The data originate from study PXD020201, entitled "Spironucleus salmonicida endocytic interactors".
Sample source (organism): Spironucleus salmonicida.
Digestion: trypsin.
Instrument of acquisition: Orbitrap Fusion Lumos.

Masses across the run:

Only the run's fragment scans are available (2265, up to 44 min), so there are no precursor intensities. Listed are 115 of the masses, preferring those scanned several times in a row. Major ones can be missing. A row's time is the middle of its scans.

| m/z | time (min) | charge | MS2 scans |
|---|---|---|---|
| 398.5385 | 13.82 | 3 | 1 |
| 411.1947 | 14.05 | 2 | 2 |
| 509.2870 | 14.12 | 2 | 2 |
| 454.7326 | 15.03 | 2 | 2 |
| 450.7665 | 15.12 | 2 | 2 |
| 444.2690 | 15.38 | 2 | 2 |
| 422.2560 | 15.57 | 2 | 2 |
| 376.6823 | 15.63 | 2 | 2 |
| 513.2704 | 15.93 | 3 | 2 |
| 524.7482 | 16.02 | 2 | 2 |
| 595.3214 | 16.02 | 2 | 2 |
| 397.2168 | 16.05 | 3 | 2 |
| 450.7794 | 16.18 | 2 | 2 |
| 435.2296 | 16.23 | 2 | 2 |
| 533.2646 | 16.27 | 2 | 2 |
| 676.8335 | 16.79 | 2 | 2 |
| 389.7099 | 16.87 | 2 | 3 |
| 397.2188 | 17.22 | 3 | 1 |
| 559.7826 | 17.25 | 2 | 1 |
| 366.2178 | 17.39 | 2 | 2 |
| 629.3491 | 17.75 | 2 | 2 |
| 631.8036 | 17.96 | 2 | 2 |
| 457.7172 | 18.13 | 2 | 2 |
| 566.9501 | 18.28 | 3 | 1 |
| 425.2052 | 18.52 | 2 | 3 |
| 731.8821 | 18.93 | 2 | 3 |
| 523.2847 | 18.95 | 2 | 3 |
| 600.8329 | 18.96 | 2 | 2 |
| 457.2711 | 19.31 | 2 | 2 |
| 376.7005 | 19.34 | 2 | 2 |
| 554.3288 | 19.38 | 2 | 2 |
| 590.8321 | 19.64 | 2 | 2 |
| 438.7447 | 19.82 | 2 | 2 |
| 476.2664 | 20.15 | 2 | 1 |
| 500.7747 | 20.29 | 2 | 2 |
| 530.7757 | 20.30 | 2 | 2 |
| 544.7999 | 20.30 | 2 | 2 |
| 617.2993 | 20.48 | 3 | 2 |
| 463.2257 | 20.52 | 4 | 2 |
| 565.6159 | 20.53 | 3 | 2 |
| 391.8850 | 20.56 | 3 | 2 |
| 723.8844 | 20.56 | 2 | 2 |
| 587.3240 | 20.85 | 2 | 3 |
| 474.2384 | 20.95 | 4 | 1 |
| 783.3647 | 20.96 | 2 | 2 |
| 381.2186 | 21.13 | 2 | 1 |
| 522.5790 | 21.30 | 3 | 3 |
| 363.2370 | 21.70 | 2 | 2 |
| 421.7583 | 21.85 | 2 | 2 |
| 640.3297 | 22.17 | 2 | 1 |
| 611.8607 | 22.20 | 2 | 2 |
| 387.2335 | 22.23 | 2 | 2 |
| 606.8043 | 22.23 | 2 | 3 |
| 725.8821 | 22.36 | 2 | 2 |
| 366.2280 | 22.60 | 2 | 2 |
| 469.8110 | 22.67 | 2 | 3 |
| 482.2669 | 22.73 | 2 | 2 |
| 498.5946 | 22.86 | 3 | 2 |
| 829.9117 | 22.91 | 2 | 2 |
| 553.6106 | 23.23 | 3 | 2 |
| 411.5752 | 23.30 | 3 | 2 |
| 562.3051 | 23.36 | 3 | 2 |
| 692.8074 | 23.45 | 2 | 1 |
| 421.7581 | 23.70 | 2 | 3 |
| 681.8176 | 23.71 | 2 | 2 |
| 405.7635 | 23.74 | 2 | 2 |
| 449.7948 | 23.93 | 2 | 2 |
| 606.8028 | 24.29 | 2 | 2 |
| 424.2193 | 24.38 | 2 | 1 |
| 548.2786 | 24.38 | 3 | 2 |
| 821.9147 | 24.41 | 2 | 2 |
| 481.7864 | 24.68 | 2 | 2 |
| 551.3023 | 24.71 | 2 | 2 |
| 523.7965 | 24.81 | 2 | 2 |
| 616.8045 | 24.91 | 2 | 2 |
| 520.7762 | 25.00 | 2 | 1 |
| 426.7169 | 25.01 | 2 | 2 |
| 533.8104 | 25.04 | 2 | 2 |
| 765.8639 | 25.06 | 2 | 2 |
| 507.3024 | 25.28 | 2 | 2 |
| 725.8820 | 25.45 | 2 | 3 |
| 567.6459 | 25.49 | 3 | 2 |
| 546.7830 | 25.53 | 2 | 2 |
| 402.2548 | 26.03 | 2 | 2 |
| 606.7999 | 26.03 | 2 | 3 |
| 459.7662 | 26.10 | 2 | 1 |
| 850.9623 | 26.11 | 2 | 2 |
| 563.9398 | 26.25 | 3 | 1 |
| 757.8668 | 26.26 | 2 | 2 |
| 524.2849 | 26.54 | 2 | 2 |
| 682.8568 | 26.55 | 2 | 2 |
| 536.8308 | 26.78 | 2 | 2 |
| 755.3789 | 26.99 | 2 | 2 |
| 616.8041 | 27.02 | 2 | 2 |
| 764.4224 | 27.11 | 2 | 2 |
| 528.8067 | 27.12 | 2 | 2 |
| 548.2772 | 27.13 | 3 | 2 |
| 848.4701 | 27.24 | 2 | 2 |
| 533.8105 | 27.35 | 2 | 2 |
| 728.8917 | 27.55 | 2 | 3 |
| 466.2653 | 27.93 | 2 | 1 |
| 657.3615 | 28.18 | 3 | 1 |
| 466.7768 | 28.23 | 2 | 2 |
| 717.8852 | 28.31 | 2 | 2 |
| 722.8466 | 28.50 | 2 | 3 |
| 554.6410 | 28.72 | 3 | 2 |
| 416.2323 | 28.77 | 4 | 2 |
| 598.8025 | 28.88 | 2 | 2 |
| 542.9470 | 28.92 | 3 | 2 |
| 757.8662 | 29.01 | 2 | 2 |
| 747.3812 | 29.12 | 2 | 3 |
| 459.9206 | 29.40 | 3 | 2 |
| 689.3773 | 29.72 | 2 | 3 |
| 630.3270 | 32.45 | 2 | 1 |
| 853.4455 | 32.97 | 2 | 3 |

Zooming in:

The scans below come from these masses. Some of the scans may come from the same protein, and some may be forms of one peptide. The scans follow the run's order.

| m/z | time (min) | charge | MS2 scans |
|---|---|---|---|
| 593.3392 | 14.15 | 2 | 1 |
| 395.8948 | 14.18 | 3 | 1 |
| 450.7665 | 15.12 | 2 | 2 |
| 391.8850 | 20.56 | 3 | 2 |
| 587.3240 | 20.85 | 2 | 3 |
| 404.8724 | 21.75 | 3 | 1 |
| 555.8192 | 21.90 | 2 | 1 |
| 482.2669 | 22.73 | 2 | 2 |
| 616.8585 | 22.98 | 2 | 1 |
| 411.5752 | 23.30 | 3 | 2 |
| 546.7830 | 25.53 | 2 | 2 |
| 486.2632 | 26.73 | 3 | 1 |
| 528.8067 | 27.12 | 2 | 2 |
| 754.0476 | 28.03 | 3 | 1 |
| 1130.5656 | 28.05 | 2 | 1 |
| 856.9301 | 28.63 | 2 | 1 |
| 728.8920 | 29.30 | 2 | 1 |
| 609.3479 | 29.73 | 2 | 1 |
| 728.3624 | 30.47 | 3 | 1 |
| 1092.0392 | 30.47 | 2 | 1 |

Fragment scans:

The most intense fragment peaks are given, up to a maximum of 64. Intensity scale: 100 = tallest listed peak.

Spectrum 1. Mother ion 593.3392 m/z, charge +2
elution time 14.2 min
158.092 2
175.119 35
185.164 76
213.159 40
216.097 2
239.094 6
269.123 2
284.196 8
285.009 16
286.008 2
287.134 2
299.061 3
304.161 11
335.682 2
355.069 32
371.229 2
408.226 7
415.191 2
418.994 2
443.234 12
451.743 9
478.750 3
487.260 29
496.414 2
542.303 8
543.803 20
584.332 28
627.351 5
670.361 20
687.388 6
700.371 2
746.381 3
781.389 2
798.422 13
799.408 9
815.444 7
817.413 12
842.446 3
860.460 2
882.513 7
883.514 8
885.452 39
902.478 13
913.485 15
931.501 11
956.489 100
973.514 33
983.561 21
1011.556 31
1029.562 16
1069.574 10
Peak labels: 158.092 y1-NH3, 175.119 y1, 185.164 a2, 213.159 b2, 216.097 internal SQ, 284.196 b3, 287.134 y2-NH3, 304.161 y2, 335.682 y5-NH3++, 371.229 b4, 408.226 y6++, 415.191 internal ASQQ, 443.234 y3-NH3, 451.743 y7++, 478.750 y8-NH3++, 487.260 y8++, 542.303 y4-NH3, 543.803 y9++, 584.332 p-H2O++, 670.361 y5-NH3, 687.388 y5, 798.422 y6-NH3, 815.444 y6, 882.513 b8, 883.514 b8 M+1, 885.452 y7-NH3, 902.478 y7, 956.489 y8-NH3, 973.514 y8, 983.561 a9, 1011.556 b9, 1069.574 y9-NH3
Candidates, best first: {"VIASQQVRER": "99%"}

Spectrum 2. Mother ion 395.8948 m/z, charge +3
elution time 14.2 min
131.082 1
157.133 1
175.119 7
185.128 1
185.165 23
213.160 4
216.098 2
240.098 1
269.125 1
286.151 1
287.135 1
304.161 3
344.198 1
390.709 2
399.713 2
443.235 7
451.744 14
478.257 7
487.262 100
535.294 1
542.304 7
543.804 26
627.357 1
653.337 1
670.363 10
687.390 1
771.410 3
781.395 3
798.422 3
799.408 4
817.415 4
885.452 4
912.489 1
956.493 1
The same neutral mass as scan 1, at another charge and at about the same time. Recurring here: that scan's b2, y1, y2, y5, y7++, y8++ and y9++.
Peak labels: 157.133 internal IA-CO, 175.119 y1, 185.128 internal IA, 185.165 a2, 213.160 b2, 216.098 internal SQ, 286.151 y2-H2O, 287.135 y2-NH3, 304.161 y2, 344.198 y5++, 399.713 y6-NH3++, 443.235 y3-NH3, 451.744 y7++, 478.257 y8-H2O++, 487.262 y8++, 535.294 y9-NH3++, 542.304 y4-NH3, 543.804 y9++, 670.363 y5-NH3, 687.390 y5, 798.422 y6-NH3, 885.452 y7-NH3, 956.493 y8-NH3
Candidates, best first: {"VIASQQVRER": "99%"}

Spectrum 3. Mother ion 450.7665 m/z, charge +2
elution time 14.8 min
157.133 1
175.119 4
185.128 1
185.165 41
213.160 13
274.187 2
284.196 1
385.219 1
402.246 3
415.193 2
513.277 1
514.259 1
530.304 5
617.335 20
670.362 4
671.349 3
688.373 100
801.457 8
Compared with scan 2, the neutral mass is about 285.14 Da lighter. Shared peaks include that scan's b2 and y1. Shifted by that mass: scan 2's y5 to 402.246 (y3 here).
Peak labels: 157.133 internal IA-CO, 175.119 y1, 185.128 internal IA, 185.165 a2, 213.160 b2, 274.187 y2, 284.196 b3, 385.219 y3-NH3, 402.246 y3, 415.193 internal ASQQ, 513.277 y4-NH3, 530.304 y4, 617.335 y5, 670.362 y6-H2O, 671.349 y6-NH3, 688.373 y6, 801.457 y7
Candidates, best first: {"VIASQQVR": "99%"}

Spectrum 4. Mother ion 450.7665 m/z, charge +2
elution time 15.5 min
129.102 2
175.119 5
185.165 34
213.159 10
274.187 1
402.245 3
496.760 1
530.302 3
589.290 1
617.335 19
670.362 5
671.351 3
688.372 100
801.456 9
Same precursor as scan 3. The peaks in common include that scan's b2, y1, y2, y3, y4, y5, y6 and y7.
Peak labels: 175.119 y1, 185.165 a2, 213.159 b2, 274.187 y2, 402.245 y3, 530.302 y4, 617.335 y5, 670.362 y6-H2O, 671.351 y6-NH3, 688.372 y6, 801.456 y7
Candidates, best first: {"VIASQQVR": "99%"}

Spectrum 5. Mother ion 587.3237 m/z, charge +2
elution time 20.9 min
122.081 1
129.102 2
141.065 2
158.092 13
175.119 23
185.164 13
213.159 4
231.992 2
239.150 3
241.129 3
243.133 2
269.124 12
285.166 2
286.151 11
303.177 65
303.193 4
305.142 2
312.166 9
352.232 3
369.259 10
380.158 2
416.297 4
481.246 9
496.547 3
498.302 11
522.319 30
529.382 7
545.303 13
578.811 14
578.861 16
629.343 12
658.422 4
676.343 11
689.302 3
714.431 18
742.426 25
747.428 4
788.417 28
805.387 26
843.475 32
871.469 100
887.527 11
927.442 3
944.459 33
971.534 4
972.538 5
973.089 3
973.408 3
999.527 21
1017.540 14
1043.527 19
Peak labels: 158.092 y1-NH3, 175.119 y1, 185.164 a2, 213.159 b2, 243.133 internal LE, 285.166 y2-H2O, 286.151 y2-NH3, 303.177 y2, 352.232 b3-NH3, 369.259 b3, 481.246 y7++, 498.302 b4, 545.303 y4, 578.811 p-NH3++, 629.343 b5, 676.343 y5, 714.431 a6, 742.426 b6, 805.387 y6, 843.475 a7, 871.469 b7, 944.459 y7-NH3, 971.534 a8, 972.538 a8 M+1, 999.527 b8, 1043.527 y8-NH3
Candidates, best first: {"IVREMLEQR": "99%"}

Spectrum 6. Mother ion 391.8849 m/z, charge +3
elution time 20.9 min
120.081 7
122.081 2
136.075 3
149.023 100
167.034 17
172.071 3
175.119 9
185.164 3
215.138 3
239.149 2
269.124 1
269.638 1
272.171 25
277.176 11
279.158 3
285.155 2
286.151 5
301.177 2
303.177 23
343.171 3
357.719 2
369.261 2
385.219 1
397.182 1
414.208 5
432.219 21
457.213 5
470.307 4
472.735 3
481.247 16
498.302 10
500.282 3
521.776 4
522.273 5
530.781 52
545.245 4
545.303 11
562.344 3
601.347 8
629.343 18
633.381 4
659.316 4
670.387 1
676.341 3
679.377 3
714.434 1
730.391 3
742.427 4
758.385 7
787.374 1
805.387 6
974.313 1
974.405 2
The same neutral mass as scan 5, in a different charge state and at about the same time. The peaks in common include scan 5's b5, b6, y1, y2, y4, y5, y6 and y7++.
Peak labels: 175.119 y1, 185.164 a2, 286.151 y2-NH3, 303.177 y2, 369.261 b3, 385.219 internal VRE, 414.208 y3-H2O, 432.219 y3, 470.307 a4, 472.735 y7-NH3++, 481.247 y7++, 498.302 b4, 521.776 y8-H2O++, 522.273 y8-NH3++, 530.781 y8++, 545.303 y4, 601.347 a5, 629.343 b5, 659.316 y5-NH3, 676.341 y5, 714.434 a6, 742.427 b6, 787.374 y6-H2O, 805.387 y6
Candidates, best first: {"IVREMLEQR": "99%"}

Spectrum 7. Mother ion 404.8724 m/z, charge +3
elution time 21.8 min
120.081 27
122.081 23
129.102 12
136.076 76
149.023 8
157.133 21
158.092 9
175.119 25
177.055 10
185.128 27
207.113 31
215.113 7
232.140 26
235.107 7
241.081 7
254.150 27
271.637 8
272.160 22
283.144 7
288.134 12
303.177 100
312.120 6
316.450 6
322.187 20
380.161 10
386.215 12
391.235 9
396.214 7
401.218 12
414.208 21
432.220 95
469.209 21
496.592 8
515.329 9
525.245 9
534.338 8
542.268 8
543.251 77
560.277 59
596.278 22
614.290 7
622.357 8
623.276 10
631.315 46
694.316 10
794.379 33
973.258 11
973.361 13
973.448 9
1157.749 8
Peak labels: 120.081 Imm-F, 136.076 Imm-Y, 157.133 a2, 158.092 y1-NH3, 175.119 y1, 185.128 b2, 207.113 internal SF-CO, 215.113 y2-NH3, 232.140 y2, 235.107 internal SF, 254.150 b3-H2O, 271.637 y5-H2O++, 272.160 b3, 303.177 y3, 401.218 b4-H2O, 414.208 y4-H2O, 432.220 y4, 469.209 internal ASFY, 542.268 y5-H2O, 543.251 y5-NH3, 560.277 y5, 614.290 y6-NH3, 631.315 y6, 794.379 y7
Candidates, best first: {"IASFYAQEAGR": "99%"}

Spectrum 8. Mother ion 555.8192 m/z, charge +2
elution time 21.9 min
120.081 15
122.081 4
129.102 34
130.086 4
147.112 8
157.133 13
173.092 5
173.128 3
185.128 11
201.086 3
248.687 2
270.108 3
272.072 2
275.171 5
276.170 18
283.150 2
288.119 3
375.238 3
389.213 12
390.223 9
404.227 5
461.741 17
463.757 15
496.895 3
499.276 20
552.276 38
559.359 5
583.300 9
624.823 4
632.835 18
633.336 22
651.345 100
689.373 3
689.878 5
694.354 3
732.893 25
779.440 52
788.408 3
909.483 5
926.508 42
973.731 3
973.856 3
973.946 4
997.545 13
Peak labels: 120.081 Imm-F, 129.102 y1-H2O, 130.086 y1-NH3, 147.112 y1, 157.133 a2, 185.128 b2, 275.171 y3, 276.170 internal FK, 375.238 internal FKV, 389.213 y4, 390.223 y7++, 463.757 y8++, 499.276 y9++, 552.276 y5, 559.359 b5, 651.345 y6, 779.440 y7, 909.483 y8-NH3, 926.508 y8, 997.545 y9
Candidates, best first: {"LAFKVYNGAK": "99%"}

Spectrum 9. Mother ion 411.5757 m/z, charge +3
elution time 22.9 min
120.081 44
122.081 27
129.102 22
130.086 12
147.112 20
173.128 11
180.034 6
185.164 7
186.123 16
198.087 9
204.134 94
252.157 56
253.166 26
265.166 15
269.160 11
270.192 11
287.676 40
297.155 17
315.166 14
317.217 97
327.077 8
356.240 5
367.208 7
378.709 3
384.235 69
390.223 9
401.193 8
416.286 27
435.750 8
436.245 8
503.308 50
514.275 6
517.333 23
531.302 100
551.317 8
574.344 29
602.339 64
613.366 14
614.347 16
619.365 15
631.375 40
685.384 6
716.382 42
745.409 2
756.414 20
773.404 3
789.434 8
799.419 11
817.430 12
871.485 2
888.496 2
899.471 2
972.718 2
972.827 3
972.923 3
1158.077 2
Peak labels: 120.081 Imm-F, 129.102 y1-H2O, 130.086 y1-NH3, 147.112 y1, 186.123 y2-H2O, 204.134 y2, 253.166 b2-NH3, 270.192 b2, 297.155 internal NTV-H2O, 315.166 internal NTV, 317.217 y3, 356.240 a3, 367.208 b3-NH3, 384.235 b3, 416.286 y4, 503.308 a4, 514.275 b4-NH3, 517.333 y5, 531.302 b4, 574.344 a5, 602.339 b5, 613.366 y6-H2O, 614.347 y6-NH3, 631.375 y6, 685.384 y7-NH3, 716.382 b6, 789.434 a7, 799.419 b7-H2O, 817.430 b7, 899.471 b8-NH3
Candidates, best first: {"LRNFANTVIGK": "99%"}

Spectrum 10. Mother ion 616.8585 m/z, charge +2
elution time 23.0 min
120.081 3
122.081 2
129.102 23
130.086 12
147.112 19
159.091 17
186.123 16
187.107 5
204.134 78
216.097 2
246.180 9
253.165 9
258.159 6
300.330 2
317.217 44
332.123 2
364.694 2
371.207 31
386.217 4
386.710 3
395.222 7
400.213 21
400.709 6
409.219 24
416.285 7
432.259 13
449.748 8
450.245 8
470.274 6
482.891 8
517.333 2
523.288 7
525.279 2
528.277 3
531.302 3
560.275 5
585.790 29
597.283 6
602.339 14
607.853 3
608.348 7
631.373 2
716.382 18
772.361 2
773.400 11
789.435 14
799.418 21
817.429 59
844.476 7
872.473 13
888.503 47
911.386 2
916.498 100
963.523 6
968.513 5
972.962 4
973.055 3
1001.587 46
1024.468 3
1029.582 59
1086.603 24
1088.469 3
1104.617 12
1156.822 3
Same neutral mass as scan 9, at another charge and at about the same time. The peaks in common include that scan's b6, b7, y1, y2, y3, y4, y5 and y6.
Peak labels: 120.081 Imm-F, 129.102 y1-H2O, 130.086 y1-NH3, 147.112 y1, 186.123 y2-H2O, 187.107 y2-NH3, 204.134 y2, 216.097 internal NT, 253.165 b2-NH3, 317.217 y3, 400.213 b7-H2O++, 400.709 b7-NH3++, 409.219 b7++, 416.285 y4, 449.748 b8-H2O++, 517.333 y5, 531.302 b4, 602.339 b5, 607.853 p-H2O++, 608.348 p-NH3++, 631.373 y6, 716.382 b6, 789.435 a7, 799.418 b7-H2O, 817.429 b7, 888.503 a8, 916.498 b8, 963.523 y9, 1001.587 a9, 1029.582 b9, 1086.603 b10
Candidates, best first: {"LRNFANTVIGK": "99%"}

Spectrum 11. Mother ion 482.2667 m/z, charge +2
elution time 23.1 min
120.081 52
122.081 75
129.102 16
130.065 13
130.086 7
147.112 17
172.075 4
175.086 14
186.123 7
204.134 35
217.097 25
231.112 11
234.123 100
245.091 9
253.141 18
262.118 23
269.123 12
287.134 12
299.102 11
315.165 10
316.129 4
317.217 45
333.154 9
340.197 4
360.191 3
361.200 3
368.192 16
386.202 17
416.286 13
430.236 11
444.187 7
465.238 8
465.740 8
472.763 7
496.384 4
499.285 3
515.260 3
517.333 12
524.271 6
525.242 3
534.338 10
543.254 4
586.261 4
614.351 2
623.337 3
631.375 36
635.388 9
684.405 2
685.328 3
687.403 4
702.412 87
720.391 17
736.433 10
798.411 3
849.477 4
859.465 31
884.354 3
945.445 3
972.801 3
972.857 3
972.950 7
Against scan 10, this peptide measures about 269.18 Da lighter. Recurring here: that scan's y1, y2, y3, y4, y5 and y6. Shifted by that mass: scan 10's b4 to 262.118 (b2 here), b5 to 333.154 (b3 here).
Peak labels: 120.081 Imm-F, 129.102 y1-H2O, 130.086 y1-NH3, 147.112 y1, 186.123 y2-H2O, 204.134 y2, 234.123 a2, 245.091 b2-NH3, 262.118 b2, 269.123 internal ANT-H2O, 287.134 internal ANT, 315.165 internal NTV, 316.129 b3-NH3, 317.217 y3, 333.154 b3, 386.202 internal ANTV, 416.286 y4, 517.333 y5, 614.351 y6-NH3, 631.375 y6, 684.405 y7-H2O, 702.412 y7, 849.477 y8
Candidates, best first: {"NFANTVIGK": "99%"}

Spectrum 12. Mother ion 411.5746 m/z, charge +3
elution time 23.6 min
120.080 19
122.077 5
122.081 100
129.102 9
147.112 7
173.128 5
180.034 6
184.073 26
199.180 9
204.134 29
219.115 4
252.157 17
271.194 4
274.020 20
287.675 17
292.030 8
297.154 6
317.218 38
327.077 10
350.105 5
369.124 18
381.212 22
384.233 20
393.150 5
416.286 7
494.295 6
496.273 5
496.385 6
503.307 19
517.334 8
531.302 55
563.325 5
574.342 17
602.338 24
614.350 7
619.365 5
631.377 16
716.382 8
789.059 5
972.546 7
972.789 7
Same neutral mass as scan 10, at another charge. Recurring here: that scan's b5, b6, y1, y2, y3, y4, y5 and y6.
Peak labels: 120.080 Imm-F, 129.102 y1-H2O, 147.112 y1, 204.134 y2, 317.218 y3, 384.233 b3, 416.286 y4, 503.307 a4, 517.334 y5, 531.302 b4, 574.342 a5, 602.338 b5, 614.350 y6-NH3, 631.377 y6, 716.382 b6
Candidates, best first: {"LRNFANTVIGK": "99%"}

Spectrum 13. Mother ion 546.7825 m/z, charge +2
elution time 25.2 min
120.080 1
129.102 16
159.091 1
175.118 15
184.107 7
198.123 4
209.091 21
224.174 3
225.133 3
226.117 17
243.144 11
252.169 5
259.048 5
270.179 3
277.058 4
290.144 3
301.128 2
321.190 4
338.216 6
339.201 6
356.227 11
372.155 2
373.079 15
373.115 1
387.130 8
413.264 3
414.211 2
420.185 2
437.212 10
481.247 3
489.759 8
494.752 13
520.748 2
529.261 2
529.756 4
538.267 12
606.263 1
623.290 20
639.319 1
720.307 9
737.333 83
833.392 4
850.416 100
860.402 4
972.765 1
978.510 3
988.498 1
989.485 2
Peak labels: 120.080 Imm-F, 159.091 Imm-W, 175.118 y1, 225.133 b2-H2O, 226.117 b2-NH3, 243.144 b2, 290.144 y2, 301.128 internal NW, 338.216 b3-H2O, 339.201 b3-NH3, 356.227 b3, 414.211 internal LNW, 420.185 y3-NH3, 437.212 y3, 481.247 y7-NH3++, 489.759 y7++, 538.267 p-NH3++, 606.263 y4-NH3, 623.290 y4, 639.319 b5-NH3, 720.307 y5-NH3, 737.333 y5, 833.392 y6-NH3, 850.416 y6, 978.510 y7
Candidates, best first: {"NKLNWFDR": "99%"}

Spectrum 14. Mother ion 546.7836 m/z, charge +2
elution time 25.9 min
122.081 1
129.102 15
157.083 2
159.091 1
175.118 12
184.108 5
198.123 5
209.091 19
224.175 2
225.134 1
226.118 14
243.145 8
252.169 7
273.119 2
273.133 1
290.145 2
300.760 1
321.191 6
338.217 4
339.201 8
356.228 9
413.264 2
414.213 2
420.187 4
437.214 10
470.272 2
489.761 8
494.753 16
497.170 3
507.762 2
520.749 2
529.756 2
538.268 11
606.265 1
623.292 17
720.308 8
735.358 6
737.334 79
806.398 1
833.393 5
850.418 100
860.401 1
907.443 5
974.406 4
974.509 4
The same precursor as scan 13. The peaks in common include scan 13's b3, y1, y2, y3, y4, y5, y6 and y7++.
Peak labels: 159.091 Imm-W, 175.118 y1, 225.134 b2-H2O, 226.118 b2-NH3, 243.145 b2, 273.119 y2-NH3, 290.145 y2, 338.217 b3-H2O, 339.201 b3-NH3, 356.228 b3, 414.213 internal LNW, 420.187 y3-NH3, 437.214 y3, 470.272 b4, 489.761 y7++, 538.268 p-NH3++, 606.265 y4-NH3, 623.292 y4, 720.308 y5-NH3, 737.334 y5, 833.393 y6-NH3, 850.418 y6
Candidates, best first: {"NKLNWFDR": "99%"}

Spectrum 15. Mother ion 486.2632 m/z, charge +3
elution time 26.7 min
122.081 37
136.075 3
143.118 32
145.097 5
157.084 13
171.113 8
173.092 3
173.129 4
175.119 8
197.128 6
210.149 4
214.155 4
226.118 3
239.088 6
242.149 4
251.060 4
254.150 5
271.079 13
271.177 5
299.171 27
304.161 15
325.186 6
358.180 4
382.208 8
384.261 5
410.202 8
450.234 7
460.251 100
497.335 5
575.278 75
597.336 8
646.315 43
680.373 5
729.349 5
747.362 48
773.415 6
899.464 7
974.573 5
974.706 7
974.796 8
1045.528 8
Peak labels: 143.118 a2, 145.097 internal TA-CO, 171.113 b2, 173.092 internal TA, 175.119 y1, 214.155 internal LQ-CO, 242.149 internal LQ, 271.177 a3, 299.171 b3, 304.161 y2, 450.234 y9-H2O++, 460.251 y4, 575.278 y5, 597.336 b7, 646.315 y6, 729.349 y7-H2O, 747.362 y7, 899.464 y9-H2O, 1045.528 y11
Candidates, best first: {"GLQLGAGLTADGVER": "99%"}

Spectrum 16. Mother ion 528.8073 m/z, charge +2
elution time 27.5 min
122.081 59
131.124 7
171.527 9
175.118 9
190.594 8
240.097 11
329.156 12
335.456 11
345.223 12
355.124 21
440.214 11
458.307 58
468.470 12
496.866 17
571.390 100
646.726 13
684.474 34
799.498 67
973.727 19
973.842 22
Peak labels: 175.118 y1, 240.097 b2-H2O, 345.223 y3, 355.124 b3-H2O, 458.307 y4, 571.390 y5, 684.474 y6, 799.498 y7
Candidates, best first: {"EQDILLVAR": "99%"}

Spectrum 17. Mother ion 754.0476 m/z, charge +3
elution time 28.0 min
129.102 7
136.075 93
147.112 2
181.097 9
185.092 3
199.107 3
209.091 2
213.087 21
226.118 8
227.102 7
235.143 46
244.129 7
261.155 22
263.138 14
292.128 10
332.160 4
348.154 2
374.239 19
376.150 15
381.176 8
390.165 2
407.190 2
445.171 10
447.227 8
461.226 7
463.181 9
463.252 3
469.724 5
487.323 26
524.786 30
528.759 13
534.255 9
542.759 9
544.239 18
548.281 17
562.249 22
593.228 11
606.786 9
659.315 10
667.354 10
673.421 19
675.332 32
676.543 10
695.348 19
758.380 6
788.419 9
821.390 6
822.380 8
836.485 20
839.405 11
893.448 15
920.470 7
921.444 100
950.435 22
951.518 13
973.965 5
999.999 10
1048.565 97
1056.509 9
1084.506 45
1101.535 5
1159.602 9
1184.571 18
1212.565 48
Peak labels: 129.102 y1-H2O, 136.075 Imm-Y, 147.112 y1, 185.092 internal PD-CO, 199.107 internal PE-CO, 209.091 internal PE-H2O, 213.087 internal PD, 226.118 internal QP, 227.102 internal PE, 235.143 a2, 244.129 y2-NH3, 261.155 y2, 263.138 b2, 292.128 internal YQ, 374.239 y3, 376.150 internal PDY, 390.165 internal PEY, 461.226 b7++, 463.181 internal PDYS, 463.252 internal YSVI, 487.323 y4, 524.786 y9++, 542.759 b8++, 548.281 b4, 562.249 internal PDYSV, 606.786 b9++, 667.354 a5, 673.421 y6, 675.332 internal PDYSVI, 695.348 b5, 836.485 y7, 893.448 a7, 921.444 b7, 951.518 y8, 1048.565 y9, 1056.509 a8, 1084.506 b8, 1159.602 y10-NH3, 1184.571 a9, 1212.565 b9
Candidates, best first: {"YVERFPEYQPDYSVIINK": "99%"}

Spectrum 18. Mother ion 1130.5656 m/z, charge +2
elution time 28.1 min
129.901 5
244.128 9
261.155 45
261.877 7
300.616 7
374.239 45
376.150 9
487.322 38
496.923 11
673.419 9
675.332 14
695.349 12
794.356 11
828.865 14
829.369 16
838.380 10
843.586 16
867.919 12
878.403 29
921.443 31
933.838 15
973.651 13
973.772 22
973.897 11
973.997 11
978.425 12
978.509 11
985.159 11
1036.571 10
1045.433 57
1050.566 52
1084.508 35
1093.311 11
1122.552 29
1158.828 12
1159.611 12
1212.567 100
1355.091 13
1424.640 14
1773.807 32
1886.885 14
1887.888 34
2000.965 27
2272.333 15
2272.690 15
Same neutral mass as scan 17, at another charge and at about the same time. Recurring here: scan 17's b5, b7, b8, b9, y2, y3, y4 and y6.
Peak labels: 244.128 y2-NH3, 261.155 y2, 374.239 y3, 376.150 internal PDY, 487.322 y4, 673.419 y6, 675.332 internal PDYSVI, 695.349 b5, 794.356 b12++, 828.865 b13-H2O++, 829.369 b13-H2O++ M+1, 878.403 b14-H2O++, 921.443 b7, 1084.508 b8, 1212.567 b9, 1424.640 b11, 1773.807 b14, 1886.885 b15
Candidates, best first: {"YVERFPEYQPDYSVIINK": "99%"}

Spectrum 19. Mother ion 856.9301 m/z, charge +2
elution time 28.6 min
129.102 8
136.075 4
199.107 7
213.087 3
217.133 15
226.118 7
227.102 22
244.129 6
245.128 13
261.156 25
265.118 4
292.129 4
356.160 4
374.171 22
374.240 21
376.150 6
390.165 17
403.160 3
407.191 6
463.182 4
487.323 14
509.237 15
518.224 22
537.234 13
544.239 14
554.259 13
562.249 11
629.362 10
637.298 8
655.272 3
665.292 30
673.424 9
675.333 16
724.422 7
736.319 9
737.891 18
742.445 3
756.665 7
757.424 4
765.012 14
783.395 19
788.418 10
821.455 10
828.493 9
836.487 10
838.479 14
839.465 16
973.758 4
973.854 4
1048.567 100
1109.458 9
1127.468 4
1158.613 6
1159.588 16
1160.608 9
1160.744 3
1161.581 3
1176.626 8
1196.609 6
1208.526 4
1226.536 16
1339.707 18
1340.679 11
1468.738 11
Relative to scan 18, this peptide measures about 547.27 Da lighter. The peaks in common include scan 18's y2, y3, y4 and y6. Shifted by that mass: scan 18's b7 to 374.171 (b3 here), b8 to 537.234 (b4 here), b9 to 665.292 (b5 here), b14 to 1226.536 (b10 here).
Peak labels: 129.102 y1-H2O, 136.075 Imm-Y, 199.107 internal PE-CO, 213.087 internal PD, 217.133 a2, 226.118 internal QP, 227.102 internal PE, 244.129 y2-NH3, 245.128 b2, 261.156 y2, 292.129 internal YQ, 356.160 b3-H2O, 374.171 b3, 374.240 y3, 376.150 internal PDY, 390.165 internal PEY, 463.182 internal PDYS, 487.323 y4, 509.237 a4, 518.224 internal PEYQ, 537.234 b4, 562.249 internal PDYSV, 637.298 a5, 665.292 b5, 673.424 y6, 675.333 internal PDYSVI, 783.395 y13++, 836.487 y7, 1048.567 y9, 1109.458 b9-H2O, 1127.468 b9, 1158.613 y10-H2O, 1176.626 y10, 1208.526 b10-H2O, 1226.536 b10, 1468.738 y12
Candidates, best first: {"FPEYQPDYSVIINK": "99%"}

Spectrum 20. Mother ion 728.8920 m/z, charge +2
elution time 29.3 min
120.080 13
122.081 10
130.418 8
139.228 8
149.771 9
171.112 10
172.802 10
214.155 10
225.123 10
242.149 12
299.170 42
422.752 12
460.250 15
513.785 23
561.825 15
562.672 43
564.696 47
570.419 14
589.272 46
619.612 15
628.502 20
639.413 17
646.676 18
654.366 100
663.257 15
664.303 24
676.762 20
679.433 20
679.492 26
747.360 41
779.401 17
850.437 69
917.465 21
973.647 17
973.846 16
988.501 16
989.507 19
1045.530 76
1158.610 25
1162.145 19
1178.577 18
The same neutral mass as scan 15, in a different charge state, but 3 min later. The peaks in common include scan 15's b2, b3, y4, y7 and y11.
Peak labels: 171.112 b2, 242.149 internal LGA, 299.170 b3, 460.250 y4, 747.360 y7, 917.465 y9, 988.501 y10, 989.507 y10 M+1, 1045.530 y11, 1158.610 y12
Candidates, best first: {"GLQLGAGLTADGVER": "99%"}

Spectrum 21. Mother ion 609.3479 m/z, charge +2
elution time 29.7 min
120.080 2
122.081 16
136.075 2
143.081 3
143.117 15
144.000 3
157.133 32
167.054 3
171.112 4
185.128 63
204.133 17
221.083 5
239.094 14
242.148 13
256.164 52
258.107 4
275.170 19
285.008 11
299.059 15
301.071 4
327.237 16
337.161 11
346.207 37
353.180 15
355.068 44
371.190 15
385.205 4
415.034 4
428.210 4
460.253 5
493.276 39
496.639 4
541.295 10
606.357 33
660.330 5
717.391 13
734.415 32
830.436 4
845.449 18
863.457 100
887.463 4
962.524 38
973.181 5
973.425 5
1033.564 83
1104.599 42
Peak labels: 120.080 Imm-F, 143.081 internal AA, 143.117 internal AV-CO, 157.133 a2, 171.112 internal AV, 185.128 b2, 204.133 y2, 242.148 internal QL, 256.164 b3, 258.107 internal EQ, 275.170 y3, 346.207 y4, 353.180 internal EQL-H2O, 371.190 internal EQL, 428.210 internal AVEQ, 460.253 internal QLFA, 493.276 y5, 606.357 y6, 717.391 y7-NH3, 734.415 y7, 845.449 y8-H2O, 863.457 y8, 962.524 y9, 1033.564 y10, 1104.599 y11
Candidates, best first: {"IAAVEQLFAAGK": "99%"}

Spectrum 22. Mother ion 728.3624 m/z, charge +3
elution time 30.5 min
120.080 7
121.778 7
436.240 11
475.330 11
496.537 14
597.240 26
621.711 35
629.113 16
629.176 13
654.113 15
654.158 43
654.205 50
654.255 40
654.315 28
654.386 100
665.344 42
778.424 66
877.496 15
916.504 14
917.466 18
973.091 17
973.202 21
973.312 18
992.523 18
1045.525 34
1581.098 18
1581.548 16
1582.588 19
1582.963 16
Peak labels: 120.080 Imm-F, 436.240 y4, 665.344 y6, 778.424 y7, 877.496 y8, 992.523 y9
Candidates, best first: {"ESTVIEGQEAFDVLTQTSTK": "90%"}

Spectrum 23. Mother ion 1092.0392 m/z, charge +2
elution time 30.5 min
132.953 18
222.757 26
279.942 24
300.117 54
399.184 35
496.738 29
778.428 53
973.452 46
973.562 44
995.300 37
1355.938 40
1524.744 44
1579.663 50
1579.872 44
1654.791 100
Peak labels: 300.117 b3-H2O, 399.184 b4-H2O, 778.428 y7, 973.452 b9, 1524.744 y14
Candidates, best first: {"ESTVIEGQEAFDVLTQTSTK": "60%", "something unlisted": "40%"}

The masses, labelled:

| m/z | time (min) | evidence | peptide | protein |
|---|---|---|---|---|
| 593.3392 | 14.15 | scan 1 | VIASQQVRER | Clathrin heavy chain (V6LQ88) |
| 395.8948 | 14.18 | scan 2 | VIASQQVRER | Clathrin heavy chain (V6LQ88) |
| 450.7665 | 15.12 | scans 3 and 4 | VIASQQVR | Clathrin heavy chain (V6LQ88) |
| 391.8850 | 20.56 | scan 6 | IVREMLEQR | Clathrin heavy chain (V6LQ88) |
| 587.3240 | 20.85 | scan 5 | IVREMLEQR | Clathrin heavy chain (V6LQ88) |
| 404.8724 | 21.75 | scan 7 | IASFYAQEAGR | Clathrin heavy chain (V6LQ88) |
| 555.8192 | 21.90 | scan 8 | LAFKVYNGAK | Clathrin heavy chain (V6LQ88) |
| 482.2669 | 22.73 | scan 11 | NFANTVIGK | Clathrin heavy chain (V6LQ88) |
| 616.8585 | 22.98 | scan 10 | LRNFANTVIGK | Clathrin heavy chain (V6LQ88) |
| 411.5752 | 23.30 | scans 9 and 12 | LRNFANTVIGK | Clathrin heavy chain (V6LQ88) |
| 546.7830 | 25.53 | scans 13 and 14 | NKLNWFDR | Clathrin heavy chain (V6LQ88) |
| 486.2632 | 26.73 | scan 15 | GLQLGAGLTADGVER | Clathrin heavy chain (V6LQ88) |
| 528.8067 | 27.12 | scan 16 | EQDILLVAR | Clathrin heavy chain (V6LQ88) |
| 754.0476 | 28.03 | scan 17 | YVERFPEYQPDYSVIINK | Clathrin heavy chain (V6LQ88) |
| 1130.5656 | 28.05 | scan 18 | YVERFPEYQPDYSVIINK | Clathrin heavy chain (V6LQ88) |
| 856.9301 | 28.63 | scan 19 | FPEYQPDYSVIINK | Clathrin heavy chain (V6LQ88) |
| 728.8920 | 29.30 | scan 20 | GLQLGAGLTADGVER | Clathrin heavy chain (V6LQ88) |
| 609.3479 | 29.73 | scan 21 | IAAVEQLFAAGK | Clathrin heavy chain (V6LQ88) |
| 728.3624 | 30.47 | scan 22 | ESTVIEGQEAFDVLTQTSTK | Clathrin heavy chain (V6LQ88) |
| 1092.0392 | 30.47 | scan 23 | ESTVIEGQEAFDVLTQTSTK (uncertain) | Clathrin heavy chain (V6LQ88), if the peptide is right |

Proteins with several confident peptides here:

- Scans 1, 2, 3, 4, 5, 6, 7, 8, 9, 10, 11, 12, 13, 14, 15, 16, 17, 18, 19, 20, 21 and 22: 14 peptides of Clathrin heavy chain (SS50377_14164, V6LQ88). These scans cover residues 458-469, 488-497, 518-561, 629-636, 665-675, 791-819, 912-921 and 940-948 of its 1865 residues. Scan 23 may belong here too.